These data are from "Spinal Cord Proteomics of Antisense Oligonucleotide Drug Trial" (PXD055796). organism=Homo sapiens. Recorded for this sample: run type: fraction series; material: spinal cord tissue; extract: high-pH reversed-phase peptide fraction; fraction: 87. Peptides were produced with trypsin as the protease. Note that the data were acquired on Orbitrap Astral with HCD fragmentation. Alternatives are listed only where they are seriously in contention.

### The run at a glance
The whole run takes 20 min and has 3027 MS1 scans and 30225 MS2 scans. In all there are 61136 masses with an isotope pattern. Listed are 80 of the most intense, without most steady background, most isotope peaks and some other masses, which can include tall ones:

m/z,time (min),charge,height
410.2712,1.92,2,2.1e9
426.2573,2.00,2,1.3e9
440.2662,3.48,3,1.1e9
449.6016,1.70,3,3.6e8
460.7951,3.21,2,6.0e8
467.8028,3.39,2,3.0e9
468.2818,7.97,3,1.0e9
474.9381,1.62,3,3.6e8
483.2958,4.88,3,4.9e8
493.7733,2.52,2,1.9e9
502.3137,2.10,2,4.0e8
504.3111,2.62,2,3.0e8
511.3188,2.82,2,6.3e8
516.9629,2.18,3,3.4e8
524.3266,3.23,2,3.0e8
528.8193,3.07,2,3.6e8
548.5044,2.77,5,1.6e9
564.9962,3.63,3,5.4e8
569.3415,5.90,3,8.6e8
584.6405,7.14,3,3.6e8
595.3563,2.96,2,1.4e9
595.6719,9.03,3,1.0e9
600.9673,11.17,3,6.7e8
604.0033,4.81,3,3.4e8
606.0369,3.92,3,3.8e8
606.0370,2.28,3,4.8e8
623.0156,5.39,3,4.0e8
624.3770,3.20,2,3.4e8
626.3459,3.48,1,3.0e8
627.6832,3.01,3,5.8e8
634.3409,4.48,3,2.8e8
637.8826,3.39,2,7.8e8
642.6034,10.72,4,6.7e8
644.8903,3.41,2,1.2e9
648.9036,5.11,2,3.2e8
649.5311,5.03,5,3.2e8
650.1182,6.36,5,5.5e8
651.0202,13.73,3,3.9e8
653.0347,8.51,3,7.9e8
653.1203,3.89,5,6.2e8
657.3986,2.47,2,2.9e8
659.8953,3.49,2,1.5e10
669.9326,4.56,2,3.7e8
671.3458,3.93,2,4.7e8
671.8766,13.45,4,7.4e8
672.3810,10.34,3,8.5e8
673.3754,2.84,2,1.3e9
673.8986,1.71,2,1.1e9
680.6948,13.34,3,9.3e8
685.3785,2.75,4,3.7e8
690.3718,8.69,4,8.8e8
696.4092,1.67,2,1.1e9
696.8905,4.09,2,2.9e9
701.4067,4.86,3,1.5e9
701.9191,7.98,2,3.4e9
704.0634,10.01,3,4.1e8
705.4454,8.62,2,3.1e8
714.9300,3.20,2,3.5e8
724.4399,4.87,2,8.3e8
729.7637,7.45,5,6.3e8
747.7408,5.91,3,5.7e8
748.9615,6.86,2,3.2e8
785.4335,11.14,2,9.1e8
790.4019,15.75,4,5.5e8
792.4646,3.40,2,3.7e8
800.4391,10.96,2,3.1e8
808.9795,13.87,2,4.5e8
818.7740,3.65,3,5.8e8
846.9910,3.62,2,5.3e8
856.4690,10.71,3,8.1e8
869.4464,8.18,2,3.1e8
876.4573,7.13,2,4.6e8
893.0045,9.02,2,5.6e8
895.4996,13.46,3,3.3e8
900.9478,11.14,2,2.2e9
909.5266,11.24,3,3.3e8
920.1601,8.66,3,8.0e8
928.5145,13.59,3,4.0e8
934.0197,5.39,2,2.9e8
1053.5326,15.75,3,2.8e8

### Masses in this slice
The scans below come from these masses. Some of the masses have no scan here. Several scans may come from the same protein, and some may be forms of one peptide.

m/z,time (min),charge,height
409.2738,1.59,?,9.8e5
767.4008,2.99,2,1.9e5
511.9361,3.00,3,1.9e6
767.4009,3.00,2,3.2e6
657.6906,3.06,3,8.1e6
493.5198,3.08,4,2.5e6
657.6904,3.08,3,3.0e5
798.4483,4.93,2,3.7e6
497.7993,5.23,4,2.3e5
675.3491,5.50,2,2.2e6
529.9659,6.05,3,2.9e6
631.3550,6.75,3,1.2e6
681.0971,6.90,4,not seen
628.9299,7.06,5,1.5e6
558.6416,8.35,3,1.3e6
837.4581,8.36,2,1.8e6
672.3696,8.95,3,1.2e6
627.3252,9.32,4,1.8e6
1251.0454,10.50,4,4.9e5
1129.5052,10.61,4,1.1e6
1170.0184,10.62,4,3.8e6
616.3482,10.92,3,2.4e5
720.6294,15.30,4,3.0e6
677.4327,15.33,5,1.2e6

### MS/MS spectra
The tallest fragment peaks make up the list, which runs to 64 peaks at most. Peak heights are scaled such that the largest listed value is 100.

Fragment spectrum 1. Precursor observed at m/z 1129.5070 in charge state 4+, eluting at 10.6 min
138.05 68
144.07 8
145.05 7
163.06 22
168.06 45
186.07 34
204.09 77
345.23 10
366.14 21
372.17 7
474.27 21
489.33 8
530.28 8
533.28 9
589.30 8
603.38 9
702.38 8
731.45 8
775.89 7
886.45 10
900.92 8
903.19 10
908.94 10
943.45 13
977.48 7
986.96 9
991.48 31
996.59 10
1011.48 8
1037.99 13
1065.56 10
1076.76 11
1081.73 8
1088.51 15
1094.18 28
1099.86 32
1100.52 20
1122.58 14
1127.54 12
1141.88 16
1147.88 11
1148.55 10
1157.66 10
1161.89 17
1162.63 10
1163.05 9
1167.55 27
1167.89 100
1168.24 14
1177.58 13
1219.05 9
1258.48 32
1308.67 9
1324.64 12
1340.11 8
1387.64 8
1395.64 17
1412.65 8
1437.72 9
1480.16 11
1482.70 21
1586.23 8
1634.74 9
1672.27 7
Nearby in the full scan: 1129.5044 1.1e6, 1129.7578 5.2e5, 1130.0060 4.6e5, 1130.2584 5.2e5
Labelled peaks:
mz,ion
138.05,oxonium HexNAc fragment
144.07,oxonium HexNAc fragment
168.06,oxonium HexNAc-2H2O
186.07,oxonium HexNAc-H2O
204.09,oxonium HexNAc
345.23,y3
366.14,oxonium HexHexNAc
372.17,int GWQ
474.27,y4
489.33,b2
589.30,y5
603.38,b3
702.38,y6
731.45,b4
943.45,b15-NH3++
986.96,y18-NH3++
991.48,y9
1065.56,b7
1088.51,y19++
1099.86,Y0+++
1122.58,b8
1167.55,Y1+++
1167.89,Y1+++ M+1
1177.58,y10
1308.67,b9
1324.64,y11
1412.65,b23++
1482.70,y13
ID: [TMTpro]-AINQGNYGWQAGN[Glycan:HexNAc2Hex5]HSAFWGMTLDEGIR via the M+1 peak
Posterior probability: 0.90
Lower-ranked matches: n/a
From: Tubulointerstitial nephritis antigen-like (TINAGL1, Q9GZM7)

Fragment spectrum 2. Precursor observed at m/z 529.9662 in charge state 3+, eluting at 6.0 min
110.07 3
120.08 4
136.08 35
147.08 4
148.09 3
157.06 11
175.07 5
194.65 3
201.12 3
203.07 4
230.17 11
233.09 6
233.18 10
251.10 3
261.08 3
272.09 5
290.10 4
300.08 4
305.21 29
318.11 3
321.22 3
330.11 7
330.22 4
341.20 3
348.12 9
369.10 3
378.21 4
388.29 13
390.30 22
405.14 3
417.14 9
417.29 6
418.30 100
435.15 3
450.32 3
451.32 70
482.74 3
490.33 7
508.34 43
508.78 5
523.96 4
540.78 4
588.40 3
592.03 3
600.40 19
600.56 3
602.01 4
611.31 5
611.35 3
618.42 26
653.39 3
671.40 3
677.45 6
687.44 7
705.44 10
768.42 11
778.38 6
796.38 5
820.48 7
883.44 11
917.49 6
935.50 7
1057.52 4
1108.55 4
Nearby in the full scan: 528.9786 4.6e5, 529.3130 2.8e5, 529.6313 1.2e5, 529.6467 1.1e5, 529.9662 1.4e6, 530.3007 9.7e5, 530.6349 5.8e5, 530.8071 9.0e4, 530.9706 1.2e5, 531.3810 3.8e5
Labelled peaks:
mz,ion
136.08,imm. Y
147.08,int SS-CO
157.06,int SS-H2O
175.07,int SS
201.12,int LS
203.07,int SD
233.09,int D[Dehydrated]Y-CO
261.08,int D[Dehydrated]Y
272.09,int SSD-H2O
290.10,int SSD
300.08,int SDD[Dehydrated]
305.21,cleaved tag
318.11,int D[Dehydrated]YG
390.30,a1
418.30,b1
451.32,y1
490.33,y2-H2O
508.34,y2
523.96,precursor-H2O+++
600.40,b3-H2O
618.42,b3
653.39,y3-H2O
671.40,y3
677.45,a4
687.44,b4-H2O
705.44,b4
768.42,y4
820.48,b5
883.44,y5
917.49,b6
1057.52,y7
ID: [TMTpro]-ILSSDD[Dehydrated]YGK[TMTpro]
Posterior probability: 0.90
Lower-ranked matches: n/a
From: Spectrin beta chain, non-erythrocytic 1 (SPTBN1, Q01082)

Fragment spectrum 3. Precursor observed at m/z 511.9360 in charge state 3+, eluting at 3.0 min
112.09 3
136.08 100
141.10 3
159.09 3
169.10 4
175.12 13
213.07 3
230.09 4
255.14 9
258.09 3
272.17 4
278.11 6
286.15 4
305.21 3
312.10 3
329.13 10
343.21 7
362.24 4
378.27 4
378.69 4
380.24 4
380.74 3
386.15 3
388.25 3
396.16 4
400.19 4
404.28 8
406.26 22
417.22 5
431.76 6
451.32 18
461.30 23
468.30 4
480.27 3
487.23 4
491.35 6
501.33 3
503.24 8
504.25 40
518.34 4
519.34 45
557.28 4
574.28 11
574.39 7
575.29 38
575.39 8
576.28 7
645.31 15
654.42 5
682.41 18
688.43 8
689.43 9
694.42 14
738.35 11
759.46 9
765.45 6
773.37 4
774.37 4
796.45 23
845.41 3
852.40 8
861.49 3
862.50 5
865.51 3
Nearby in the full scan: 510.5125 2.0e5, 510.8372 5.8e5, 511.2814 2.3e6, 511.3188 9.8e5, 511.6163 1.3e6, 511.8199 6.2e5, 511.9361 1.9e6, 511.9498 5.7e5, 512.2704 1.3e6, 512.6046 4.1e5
Labelled peaks:
mz,ion
112.09,imm. R-NH3
136.08,imm. Y
175.12,y1
278.11,int YN
286.15,y2-NH3
305.21,cleaved tag
378.27,a1
400.19,y3-NH3
406.26,b1
417.22,y3
487.23,y4-NH3
491.35,a2
501.33,b2-H2O
504.25,y4
519.34,b2
557.28,y5-H2O
575.29,y5
654.42,a3
682.41,b3
738.35,y6
796.45,b4
852.40,y7
ID: [TMTpro]-TLYNYASNQR
Posterior probability: 0.99
Lower-ranked matches: n/a
From: Ras GTPase-activating-like protein IQGAP1 (IQGAP1, P46940) (or a close relative)

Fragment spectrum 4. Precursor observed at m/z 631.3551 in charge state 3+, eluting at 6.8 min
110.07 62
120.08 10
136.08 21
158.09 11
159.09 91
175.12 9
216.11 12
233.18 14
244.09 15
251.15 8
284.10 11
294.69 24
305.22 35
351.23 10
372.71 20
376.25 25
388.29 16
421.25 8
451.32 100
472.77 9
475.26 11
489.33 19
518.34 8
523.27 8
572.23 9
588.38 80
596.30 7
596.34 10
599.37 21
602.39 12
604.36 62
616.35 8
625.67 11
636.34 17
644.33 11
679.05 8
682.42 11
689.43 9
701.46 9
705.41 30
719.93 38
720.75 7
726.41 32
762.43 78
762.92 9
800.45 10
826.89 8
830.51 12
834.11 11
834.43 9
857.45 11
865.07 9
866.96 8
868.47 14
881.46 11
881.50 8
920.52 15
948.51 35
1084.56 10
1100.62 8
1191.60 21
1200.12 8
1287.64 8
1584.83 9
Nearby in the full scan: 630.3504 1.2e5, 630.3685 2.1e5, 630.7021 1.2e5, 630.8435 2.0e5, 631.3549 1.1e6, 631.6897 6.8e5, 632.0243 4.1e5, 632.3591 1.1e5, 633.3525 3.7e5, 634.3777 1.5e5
Labelled peaks:
mz,ion
110.07,imm. H
159.09,imm. W
244.09,int NE
251.15,int LH
294.69,y2++
305.22,cleaved tag
351.23,y3++
376.25,b1
451.32,y1
472.77,y5++
489.33,b2
588.38,y2
604.36,b3
625.67,precursor-NH3+++
636.34,y8-NH3++
701.46,y3
705.41,b4
762.43,b5
830.51,y4
920.52,a6
948.51,b6
1191.60,b8
1287.64,b9-NH3
ID: [TMTpro]-ALDTGWNELHK[TMTpro]
Posterior probability: 0.99
Lower-ranked matches: n/a
From: Spectrin beta chain, non-erythrocytic 1 (SPTBN1, Q01082)

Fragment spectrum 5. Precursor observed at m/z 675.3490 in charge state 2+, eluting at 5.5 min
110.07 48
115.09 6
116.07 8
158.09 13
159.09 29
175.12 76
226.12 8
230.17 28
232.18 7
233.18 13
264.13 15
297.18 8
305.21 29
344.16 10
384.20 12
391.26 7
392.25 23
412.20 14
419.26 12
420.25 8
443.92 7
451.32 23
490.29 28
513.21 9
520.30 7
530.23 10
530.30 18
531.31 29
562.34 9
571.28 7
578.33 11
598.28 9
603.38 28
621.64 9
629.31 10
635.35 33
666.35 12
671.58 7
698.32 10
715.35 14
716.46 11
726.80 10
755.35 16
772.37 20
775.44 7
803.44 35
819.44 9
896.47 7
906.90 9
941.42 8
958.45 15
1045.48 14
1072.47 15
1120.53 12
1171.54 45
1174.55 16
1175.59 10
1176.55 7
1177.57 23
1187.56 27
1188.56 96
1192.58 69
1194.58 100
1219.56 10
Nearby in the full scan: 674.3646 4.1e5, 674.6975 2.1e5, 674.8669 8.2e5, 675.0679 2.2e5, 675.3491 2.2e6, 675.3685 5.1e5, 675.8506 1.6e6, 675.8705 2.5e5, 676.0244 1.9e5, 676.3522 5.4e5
Labelled peaks:
mz,ion
158.09,y1-NH3
159.09,imm. W
175.12,y1
226.12,int GPA
305.21,cleaved tag
344.16,y3-NH3
392.25,b1
412.20,int WGPA
530.23,y4-NH3
578.33,b2
635.35,b3
666.35,precursor-H2O++
698.32,y6-NH3
715.35,y6
755.35,y7-NH3
772.37,y7
775.44,a5
803.44,b5
941.42,y8-NH3
958.45,y8
1175.59,b8
ID: [TMTpro]-SWGPAWGER
Posterior probability: 0.99
Lower-ranked matches: n/a
From: Tubulointerstitial nephritis antigen-like (TINAGL1, Q9GZM7)

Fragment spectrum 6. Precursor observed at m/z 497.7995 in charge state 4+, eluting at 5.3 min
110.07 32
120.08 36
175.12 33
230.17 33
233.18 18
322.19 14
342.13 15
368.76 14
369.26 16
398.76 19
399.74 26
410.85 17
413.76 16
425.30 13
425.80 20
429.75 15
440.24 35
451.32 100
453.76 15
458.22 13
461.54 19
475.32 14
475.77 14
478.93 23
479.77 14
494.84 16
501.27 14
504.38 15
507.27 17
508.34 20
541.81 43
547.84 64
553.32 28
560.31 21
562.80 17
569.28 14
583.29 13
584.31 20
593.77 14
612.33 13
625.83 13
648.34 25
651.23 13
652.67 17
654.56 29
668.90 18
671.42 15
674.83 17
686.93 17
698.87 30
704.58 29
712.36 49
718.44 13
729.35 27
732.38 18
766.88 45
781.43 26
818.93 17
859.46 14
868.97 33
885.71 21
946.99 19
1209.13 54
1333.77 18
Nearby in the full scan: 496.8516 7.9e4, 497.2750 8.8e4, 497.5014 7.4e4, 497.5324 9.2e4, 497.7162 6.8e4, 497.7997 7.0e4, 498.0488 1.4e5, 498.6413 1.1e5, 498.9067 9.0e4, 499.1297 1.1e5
Labelled peaks:
mz,ion
110.07,imm. H
175.12,y1
369.26,b1++
425.80,b2++
440.24,y3
547.84,b4++
553.32,y4
668.90,b6++
718.44,b7++
781.43,y6
ID: [TMTpro]-K[TMTpro]LEDLEVIQHR
Posterior probability: 0.99
Lower-ranked matches: n/a
From: Spectrin beta chain, non-erythrocytic 1 (SPTBN1, Q01082)

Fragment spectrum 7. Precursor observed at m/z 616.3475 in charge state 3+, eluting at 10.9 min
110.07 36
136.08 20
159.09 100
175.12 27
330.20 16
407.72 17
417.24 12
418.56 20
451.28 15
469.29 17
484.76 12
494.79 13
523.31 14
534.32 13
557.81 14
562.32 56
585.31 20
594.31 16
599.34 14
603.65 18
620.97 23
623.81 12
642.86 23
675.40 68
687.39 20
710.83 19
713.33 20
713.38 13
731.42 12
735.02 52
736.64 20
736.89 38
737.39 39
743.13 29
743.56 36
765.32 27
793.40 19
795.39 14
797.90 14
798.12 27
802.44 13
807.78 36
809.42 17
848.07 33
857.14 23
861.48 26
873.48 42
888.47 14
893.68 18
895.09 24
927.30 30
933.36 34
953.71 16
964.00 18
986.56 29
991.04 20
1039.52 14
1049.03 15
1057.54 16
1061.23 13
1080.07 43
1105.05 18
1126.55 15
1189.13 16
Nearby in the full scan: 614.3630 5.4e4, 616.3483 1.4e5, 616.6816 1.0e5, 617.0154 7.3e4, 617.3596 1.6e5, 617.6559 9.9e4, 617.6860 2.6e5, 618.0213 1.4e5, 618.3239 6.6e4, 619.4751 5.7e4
Labelled peaks:
mz,ion
159.09,imm. W
175.12,y1
534.32,a2
562.32,b2
675.40,b3
802.44,y7
861.48,b4
873.48,y8
986.56,y9
ID: [TMTpro]-EQLWLANEGLITR
Posterior probability: 0.98
Lower-ranked matches: n/a
From: Ras GTPase-activating-like protein IQGAP1 (IQGAP1, P46940)

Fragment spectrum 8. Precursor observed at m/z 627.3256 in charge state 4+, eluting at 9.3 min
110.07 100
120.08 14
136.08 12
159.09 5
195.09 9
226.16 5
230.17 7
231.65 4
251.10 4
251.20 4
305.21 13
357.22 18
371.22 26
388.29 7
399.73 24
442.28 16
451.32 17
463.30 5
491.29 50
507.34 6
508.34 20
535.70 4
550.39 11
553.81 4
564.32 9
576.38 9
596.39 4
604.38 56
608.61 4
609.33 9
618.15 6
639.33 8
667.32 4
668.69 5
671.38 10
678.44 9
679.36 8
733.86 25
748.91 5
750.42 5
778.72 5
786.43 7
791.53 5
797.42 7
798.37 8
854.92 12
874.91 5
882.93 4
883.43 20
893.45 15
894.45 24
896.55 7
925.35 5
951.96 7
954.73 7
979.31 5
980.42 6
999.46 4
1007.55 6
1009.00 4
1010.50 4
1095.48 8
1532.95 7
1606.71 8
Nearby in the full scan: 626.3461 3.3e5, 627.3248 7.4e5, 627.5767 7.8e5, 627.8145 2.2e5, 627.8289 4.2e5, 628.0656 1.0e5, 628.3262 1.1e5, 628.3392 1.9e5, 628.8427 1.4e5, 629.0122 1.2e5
Labelled peaks:
mz,ion
110.07,imm. H
136.08,imm. Y
159.09,imm. W
195.09,int HG
226.16,y1++
305.21,cleaved tag
371.22,b3++
399.73,b4++
451.32,y1
463.30,a1
491.29,b1
508.34,y2
564.32,b7++
576.38,a2
604.38,b2
733.86,y10++
748.91,b10++
786.43,y4
798.37,y11++
854.92,y12++
874.91,y13-NH3++
883.43,y13++
951.96,y14++
ID: [TMTpro]-WLHGLESQIQSDDYGK[TMTpro] and a sodium ion in place of a proton (+21.982 Da), position not fixed by the fragments
Posterior probability: 0.90
Lower-ranked matches: n/a
From: Spectrin beta chain, non-erythrocytic 1 (SPTBN1, Q01082)

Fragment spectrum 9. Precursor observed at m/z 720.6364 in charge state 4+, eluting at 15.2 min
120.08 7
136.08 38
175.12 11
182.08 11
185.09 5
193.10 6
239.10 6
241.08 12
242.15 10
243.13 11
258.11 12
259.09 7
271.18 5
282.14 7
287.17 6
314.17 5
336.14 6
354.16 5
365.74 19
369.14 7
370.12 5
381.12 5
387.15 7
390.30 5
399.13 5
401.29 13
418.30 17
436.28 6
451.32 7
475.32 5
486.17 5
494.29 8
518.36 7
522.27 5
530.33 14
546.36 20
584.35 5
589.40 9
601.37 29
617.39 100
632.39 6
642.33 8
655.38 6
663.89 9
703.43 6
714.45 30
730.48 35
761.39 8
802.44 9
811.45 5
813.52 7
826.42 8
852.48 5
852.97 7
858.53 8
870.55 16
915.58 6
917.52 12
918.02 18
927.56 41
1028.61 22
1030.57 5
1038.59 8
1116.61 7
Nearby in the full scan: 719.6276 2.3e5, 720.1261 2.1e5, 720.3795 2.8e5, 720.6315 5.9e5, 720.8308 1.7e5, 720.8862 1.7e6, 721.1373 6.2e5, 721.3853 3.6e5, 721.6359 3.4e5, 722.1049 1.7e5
Labelled peaks:
mz,ion
136.08,imm. Y
175.12,y1
241.08,int EE-H2O
242.15,int IQ
243.13,int EL
258.11,int QE
259.09,int EE
271.18,y2-NH3
314.17,int IAE
369.14,int QEE-H2O
387.15,int QEE
390.30,a1
401.29,y3
418.30,b1
475.32,b2
518.36,a3
530.33,y4
546.36,b3
584.35,y5-NH3
589.40,a4
601.37,y5
617.39,b4
714.45,y6
730.48,b5
813.52,y7
858.53,b6
927.56,y9
1028.61,y10
1116.61,b8
ID: [TMTpro]-IGAAIQEELGYNC[Carbamidomethyl]QTGGVIAEILR
Posterior probability: 0.99
Lower-ranked matches: n/a
From: Nucleolar protein 56 (NOP56, O00567)

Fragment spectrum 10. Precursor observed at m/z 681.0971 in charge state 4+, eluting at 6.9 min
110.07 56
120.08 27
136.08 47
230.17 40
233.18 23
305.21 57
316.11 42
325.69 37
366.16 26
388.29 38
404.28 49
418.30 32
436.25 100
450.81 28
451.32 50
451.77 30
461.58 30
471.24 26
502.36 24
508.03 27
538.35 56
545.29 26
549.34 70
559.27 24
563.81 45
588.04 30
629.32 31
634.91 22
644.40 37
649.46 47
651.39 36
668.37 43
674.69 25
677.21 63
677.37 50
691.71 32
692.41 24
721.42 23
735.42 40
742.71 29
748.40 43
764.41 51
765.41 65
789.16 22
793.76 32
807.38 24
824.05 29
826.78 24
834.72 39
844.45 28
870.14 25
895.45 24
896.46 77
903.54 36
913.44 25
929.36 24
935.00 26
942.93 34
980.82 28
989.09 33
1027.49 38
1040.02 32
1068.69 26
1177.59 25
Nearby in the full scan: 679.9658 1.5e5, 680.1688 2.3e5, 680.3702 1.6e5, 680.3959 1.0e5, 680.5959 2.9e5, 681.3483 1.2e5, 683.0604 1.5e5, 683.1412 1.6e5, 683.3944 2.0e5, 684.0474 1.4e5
Labelled peaks:
mz,ion
110.07,imm. H
136.08,imm. Y
305.21,cleaved tag
436.25,b1
451.32,y1
538.35,y2
549.34,b2
721.42,b4
ID: [TMTpro]-MLTAQDMSYDEARN[Deamidated]LHSK[TMTpro] via the M+2 peak
Posterior probability: 0.35
Lower-ranked matches: [TMTpro]-MLTAQ[Deamidated]DMSYDEARNLHSK[TMTpro] via the M+2 peak (0.15)
From: Spectrin beta chain, non-erythrocytic 1 (SPTBN1, Q01082), if the peptide is right

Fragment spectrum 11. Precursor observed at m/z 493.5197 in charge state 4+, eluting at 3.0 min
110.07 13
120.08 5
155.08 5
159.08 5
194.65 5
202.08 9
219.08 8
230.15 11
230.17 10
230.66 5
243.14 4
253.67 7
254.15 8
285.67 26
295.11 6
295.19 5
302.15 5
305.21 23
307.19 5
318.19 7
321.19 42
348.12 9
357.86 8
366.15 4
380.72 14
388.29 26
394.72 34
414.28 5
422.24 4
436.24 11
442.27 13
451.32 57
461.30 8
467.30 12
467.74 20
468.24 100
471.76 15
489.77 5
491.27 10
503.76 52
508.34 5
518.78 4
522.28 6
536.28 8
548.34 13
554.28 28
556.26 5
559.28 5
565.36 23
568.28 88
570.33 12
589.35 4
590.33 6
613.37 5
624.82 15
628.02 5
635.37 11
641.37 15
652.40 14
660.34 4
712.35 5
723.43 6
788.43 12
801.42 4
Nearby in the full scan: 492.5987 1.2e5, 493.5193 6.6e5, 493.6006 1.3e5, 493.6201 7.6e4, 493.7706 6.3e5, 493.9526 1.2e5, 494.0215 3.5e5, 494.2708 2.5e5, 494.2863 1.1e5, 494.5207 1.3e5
Labelled peaks:
mz,ion
110.07,imm. H
120.08,imm. F
159.08,int AS
202.08,int SN
219.08,int M[Oxidation]A
285.67,b2++
295.11,int FM[Oxidation]
305.21,cleaved tag
318.19,y3-NH3++
321.19,b3++
348.12,int M[Oxidation]AE
366.15,int AFM[Oxidation]
394.72,b4++
414.28,a1
442.27,b1
451.32,y1
468.24,b5++
503.76,b6++
548.34,y2-NH3
565.36,y2
568.28,b7++
570.33,b2
613.37,a3
624.82,b8++
635.37,y3-NH3
641.37,b3
652.40,y3
660.34,b9++
723.43,y4
788.43,b4
ID: [TMTpro]-HQAFM[Oxidation]AELASNK[TMTpro]
Posterior probability: 0.99
Lower-ranked matches: n/a
From: Spectrin beta chain, non-erythrocytic 1 (SPTBN1, Q01082)

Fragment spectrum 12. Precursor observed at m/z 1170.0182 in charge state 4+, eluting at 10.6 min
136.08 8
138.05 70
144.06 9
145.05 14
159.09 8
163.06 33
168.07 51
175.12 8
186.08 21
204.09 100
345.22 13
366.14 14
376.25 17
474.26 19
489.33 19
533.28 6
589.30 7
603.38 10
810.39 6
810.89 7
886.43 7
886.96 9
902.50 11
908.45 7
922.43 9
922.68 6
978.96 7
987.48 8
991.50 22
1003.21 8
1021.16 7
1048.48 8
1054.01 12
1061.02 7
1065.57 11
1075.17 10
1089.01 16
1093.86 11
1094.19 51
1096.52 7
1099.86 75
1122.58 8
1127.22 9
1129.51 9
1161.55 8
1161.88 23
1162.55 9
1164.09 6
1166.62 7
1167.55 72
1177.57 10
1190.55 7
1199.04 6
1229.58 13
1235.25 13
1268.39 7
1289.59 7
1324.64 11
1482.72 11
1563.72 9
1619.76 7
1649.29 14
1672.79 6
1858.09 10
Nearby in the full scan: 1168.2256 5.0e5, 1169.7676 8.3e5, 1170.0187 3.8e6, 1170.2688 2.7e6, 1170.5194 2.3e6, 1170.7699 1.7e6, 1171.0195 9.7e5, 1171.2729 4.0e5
Labelled peaks:
mz,ion
136.08,imm. Y
138.05,oxonium HexNAc fragment
144.06,oxonium HexNAc fragment
159.09,imm. W
168.07,oxonium HexNAc-2H2O
175.12,y1
186.08,oxonium HexNAc-H2O
204.09,oxonium HexNAc
345.22,y3
366.14,oxonium HexHexNAc
376.25,b1
474.26,y4
489.33,b2
589.30,y5
603.38,b3
810.39,y14++
810.89,y14++ M+1
902.50,b6
908.45,b14++
922.43,y17-H2O++
978.96,b16-NH3++
987.48,b16++
991.50,y9
1061.02,b17++
1065.57,b7
1099.86,Y0+++
1122.58,b8
1167.55,Y1+++
1177.57,y10
1235.25,Y2+++
1289.59,b21-H2O++
1324.64,y11
1482.72,y13
1619.76,y14
1649.29,Y0++
ID: [TMTpro]-AINQGNYGWQAGN[Glycan:HexNAc2Hex6]HSAFWGMTLDEGIR via the M+1 peak
Posterior probability: 0.90
Lower-ranked matches: n/a
From: Tubulointerstitial nephritis antigen-like (TINAGL1, Q9GZM7)

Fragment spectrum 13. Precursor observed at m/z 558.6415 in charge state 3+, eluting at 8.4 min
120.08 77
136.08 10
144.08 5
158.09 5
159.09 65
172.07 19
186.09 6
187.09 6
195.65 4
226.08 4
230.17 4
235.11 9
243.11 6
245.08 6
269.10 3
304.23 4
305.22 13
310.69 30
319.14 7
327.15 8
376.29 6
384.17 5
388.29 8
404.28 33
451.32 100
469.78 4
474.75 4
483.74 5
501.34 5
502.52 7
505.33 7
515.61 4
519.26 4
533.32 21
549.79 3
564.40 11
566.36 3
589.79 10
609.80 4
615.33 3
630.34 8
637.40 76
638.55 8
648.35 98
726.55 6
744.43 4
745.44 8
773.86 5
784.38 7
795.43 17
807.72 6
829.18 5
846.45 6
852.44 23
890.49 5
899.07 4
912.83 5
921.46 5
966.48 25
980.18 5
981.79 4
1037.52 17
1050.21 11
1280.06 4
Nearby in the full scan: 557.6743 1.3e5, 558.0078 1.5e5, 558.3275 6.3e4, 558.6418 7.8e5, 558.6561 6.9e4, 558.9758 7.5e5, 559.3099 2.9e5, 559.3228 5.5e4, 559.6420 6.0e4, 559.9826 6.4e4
Labelled peaks:
mz,ion
120.08,imm. F
144.08,int GN-CO
158.09,int NA-CO
159.09,imm. W
172.07,int GN
186.09,int NA
243.11,int GNA
245.08,int ED
305.22,cleaved tag
310.69,y2-NH3++
319.14,int FGN
376.29,a1
404.28,b1
451.32,y1
505.33,a2
533.32,b2
630.34,b3-H2O
637.40,y2
648.35,b3
795.43,b4
852.44,b5
966.48,b6
1037.52,b7
ID: [TMTpro]-VEDFGNAWK[TMTpro]
Posterior probability: 0.99
Lower-ranked matches: n/a
From: von Willebrand factor (VWF, P04275)

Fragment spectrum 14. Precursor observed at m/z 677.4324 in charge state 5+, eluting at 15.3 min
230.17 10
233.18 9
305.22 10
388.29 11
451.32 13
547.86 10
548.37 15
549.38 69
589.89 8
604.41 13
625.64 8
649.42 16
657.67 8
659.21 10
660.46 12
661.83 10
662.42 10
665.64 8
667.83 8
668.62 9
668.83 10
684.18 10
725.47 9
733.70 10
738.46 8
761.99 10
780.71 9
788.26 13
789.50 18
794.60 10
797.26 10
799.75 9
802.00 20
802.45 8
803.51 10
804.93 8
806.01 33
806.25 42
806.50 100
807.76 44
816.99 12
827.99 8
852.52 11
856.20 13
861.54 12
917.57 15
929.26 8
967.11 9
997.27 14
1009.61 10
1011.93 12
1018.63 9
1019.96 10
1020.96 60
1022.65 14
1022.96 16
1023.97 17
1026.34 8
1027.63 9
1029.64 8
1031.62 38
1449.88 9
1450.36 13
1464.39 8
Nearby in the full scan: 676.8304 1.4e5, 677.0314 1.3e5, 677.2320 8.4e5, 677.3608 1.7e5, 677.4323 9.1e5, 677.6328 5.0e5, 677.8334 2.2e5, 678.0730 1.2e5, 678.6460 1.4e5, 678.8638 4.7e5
Labelled peaks:
mz,ion
451.32,y1
547.86,b4++
589.89,y5++
604.41,b5++
649.42,y3
662.42,b3
725.47,b7++
852.52,y10-NH3++
917.57,y11++
967.11,y12++
1031.62,y13++
ID: [TMTpro]-MLIK[TMTpro]LLEVLSGERLPK[TMTpro]PTK[TMTpro] via the M+1 peak
Posterior probability: 0.98
Lower-ranked matches: n/a
From: Spectrin beta chain, non-erythrocytic 1 (SPTBN1, Q01082)

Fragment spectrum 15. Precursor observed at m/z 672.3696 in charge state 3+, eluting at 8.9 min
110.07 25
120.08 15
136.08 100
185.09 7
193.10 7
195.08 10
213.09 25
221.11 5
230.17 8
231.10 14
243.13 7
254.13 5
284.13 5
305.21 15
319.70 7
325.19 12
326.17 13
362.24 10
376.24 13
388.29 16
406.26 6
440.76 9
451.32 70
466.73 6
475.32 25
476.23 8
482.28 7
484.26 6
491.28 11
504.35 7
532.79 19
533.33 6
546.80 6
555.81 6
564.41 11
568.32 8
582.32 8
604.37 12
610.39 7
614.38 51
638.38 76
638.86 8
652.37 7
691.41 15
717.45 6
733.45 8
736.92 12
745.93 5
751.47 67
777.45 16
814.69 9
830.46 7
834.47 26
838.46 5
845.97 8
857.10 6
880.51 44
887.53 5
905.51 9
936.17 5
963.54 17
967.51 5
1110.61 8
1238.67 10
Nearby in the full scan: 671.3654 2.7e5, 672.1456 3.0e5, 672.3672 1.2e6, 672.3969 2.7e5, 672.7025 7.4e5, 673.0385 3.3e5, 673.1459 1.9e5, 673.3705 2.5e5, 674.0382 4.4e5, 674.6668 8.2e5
Labelled peaks:
mz,ion
136.08,imm. Y
213.09,int ET-H2O
231.10,int ET
243.13,int LE
305.21,cleaved tag
362.24,b1
451.32,y1
475.32,b2
610.39,a3
614.38,y2
638.38,b3
751.47,b4
777.45,y3
834.47,y4
880.51,b5
905.51,y5
963.54,b6-H2O
1110.61,b7
1238.67,b9
ID: [TMTpro]-GLYLETEAGYYK[TMTpro]
Posterior probability: 0.99
Lower-ranked matches: n/a
From: von Willebrand factor (VWF, P04275)

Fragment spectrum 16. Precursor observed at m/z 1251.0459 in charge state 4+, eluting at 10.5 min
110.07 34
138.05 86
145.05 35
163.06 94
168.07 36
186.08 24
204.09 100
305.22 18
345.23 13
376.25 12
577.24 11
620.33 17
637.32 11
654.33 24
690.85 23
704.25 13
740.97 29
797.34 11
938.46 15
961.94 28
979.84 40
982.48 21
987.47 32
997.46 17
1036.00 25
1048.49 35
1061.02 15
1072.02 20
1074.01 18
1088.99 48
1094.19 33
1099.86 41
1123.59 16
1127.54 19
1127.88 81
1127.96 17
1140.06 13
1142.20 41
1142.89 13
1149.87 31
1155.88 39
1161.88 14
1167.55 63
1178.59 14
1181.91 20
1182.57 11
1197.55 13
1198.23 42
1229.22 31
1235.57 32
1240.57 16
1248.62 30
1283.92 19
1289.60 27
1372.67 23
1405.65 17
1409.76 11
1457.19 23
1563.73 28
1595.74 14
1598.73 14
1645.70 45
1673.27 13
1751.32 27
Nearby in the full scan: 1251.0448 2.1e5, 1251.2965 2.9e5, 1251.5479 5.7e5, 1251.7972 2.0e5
Labelled peaks: nothing assigned
ID: unassigned

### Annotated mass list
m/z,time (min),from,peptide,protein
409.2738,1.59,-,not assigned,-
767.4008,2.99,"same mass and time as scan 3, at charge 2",[TMTpro]-TLYNYASNQR,IQGAP1 (or a close relative)
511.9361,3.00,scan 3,[TMTpro]-TLYNYASNQR,IQGAP1 (or a close relative)
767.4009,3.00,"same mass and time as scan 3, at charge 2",[TMTpro]-TLYNYASNQR,IQGAP1 (or a close relative)
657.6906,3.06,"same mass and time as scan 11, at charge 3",[TMTpro]-HQAFM[Oxidation]AELASNK[TMTpro],SPTBN1
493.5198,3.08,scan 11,[TMTpro]-HQAFM[Oxidation]AELASNK[TMTpro],SPTBN1
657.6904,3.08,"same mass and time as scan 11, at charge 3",[TMTpro]-HQAFM[Oxidation]AELASNK[TMTpro],SPTBN1
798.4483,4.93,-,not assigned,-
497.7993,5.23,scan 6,[TMTpro]-K[TMTpro]LEDLEVIQHR,SPTBN1
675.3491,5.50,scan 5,[TMTpro]-SWGPAWGER,TINAGL1
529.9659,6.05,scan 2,[TMTpro]-ILSSDD[Dehydrated]YGK[TMTpro],SPTBN1
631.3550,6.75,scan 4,[TMTpro]-ALDTGWNELHK[TMTpro],SPTBN1
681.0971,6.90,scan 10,[TMTpro]-MLTAQDMSYDEARN[Deamidated]LHSK[TMTpro] via the M+2 peak (only a guess),"SPTBN1, if the peptide is right"
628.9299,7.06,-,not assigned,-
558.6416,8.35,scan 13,[TMTpro]-VEDFGNAWK[TMTpro],VWF
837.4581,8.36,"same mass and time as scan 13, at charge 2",[TMTpro]-VEDFGNAWK[TMTpro],VWF
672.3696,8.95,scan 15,[TMTpro]-GLYLETEAGYYK[TMTpro],VWF
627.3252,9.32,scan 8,[TMTpro]-WLHGLESQIQSDDYGK[TMTpro] with a sodium ion in place of a proton (+21.982 Da) (unlocalised),SPTBN1
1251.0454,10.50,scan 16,not assigned,-
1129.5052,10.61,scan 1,[TMTpro]-AINQGNYGWQAGN[Glycan:HexNAc2Hex5]HSAFWGMTLDEGIR via the M+1 peak,TINAGL1
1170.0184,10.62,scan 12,[TMTpro]-AINQGNYGWQAGN[Glycan:HexNAc2Hex6]HSAFWGMTLDEGIR via the M+1 peak,TINAGL1
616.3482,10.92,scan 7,[TMTpro]-EQLWLANEGLITR,IQGAP1
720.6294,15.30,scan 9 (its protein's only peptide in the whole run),[TMTpro]-IGAAIQEELGYNC[Carbamidomethyl]QTGGVIAEILR,NOP56 (rests on one peptide)
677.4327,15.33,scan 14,[TMTpro]-MLIK[TMTpro]LLEVLSGERLPK[TMTpro]PTK[TMTpro] via the M+1 peak,SPTBN1

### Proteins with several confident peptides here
- Scans 1, 5 and 12: 2 peptides of Tubulointerstitial nephritis antigen-like (TINAGL1, Q9GZM7). These scans cover residues 149-175 and 426-434 of its 467 residues.
- Scans 2, 4, 6, 8, 11 and 14: 6 peptides of Spectrin beta chain, non-erythrocytic 1 (SPTBN1, Q01082). These scans cover residues 87-105, 660-668, 880-890, 1146-1156, 1316-1327 and 1395-1410 of its 2364 residues. Scan 10 may belong here too.
- Scans 3 and 7: 2 peptides of Ras GTPase-activating-like protein IQGAP1 (IQGAP1, P46940). These scans cover residues 739-751 and 1008-1017 of its 1657 residues. 1 of the peptides could also come from a close relative.
- Scans 13 and 15: 2 peptides of von Willebrand factor (VWF, P04275). These scans cover residues 117-128 and 546-554 of its 2813 residues.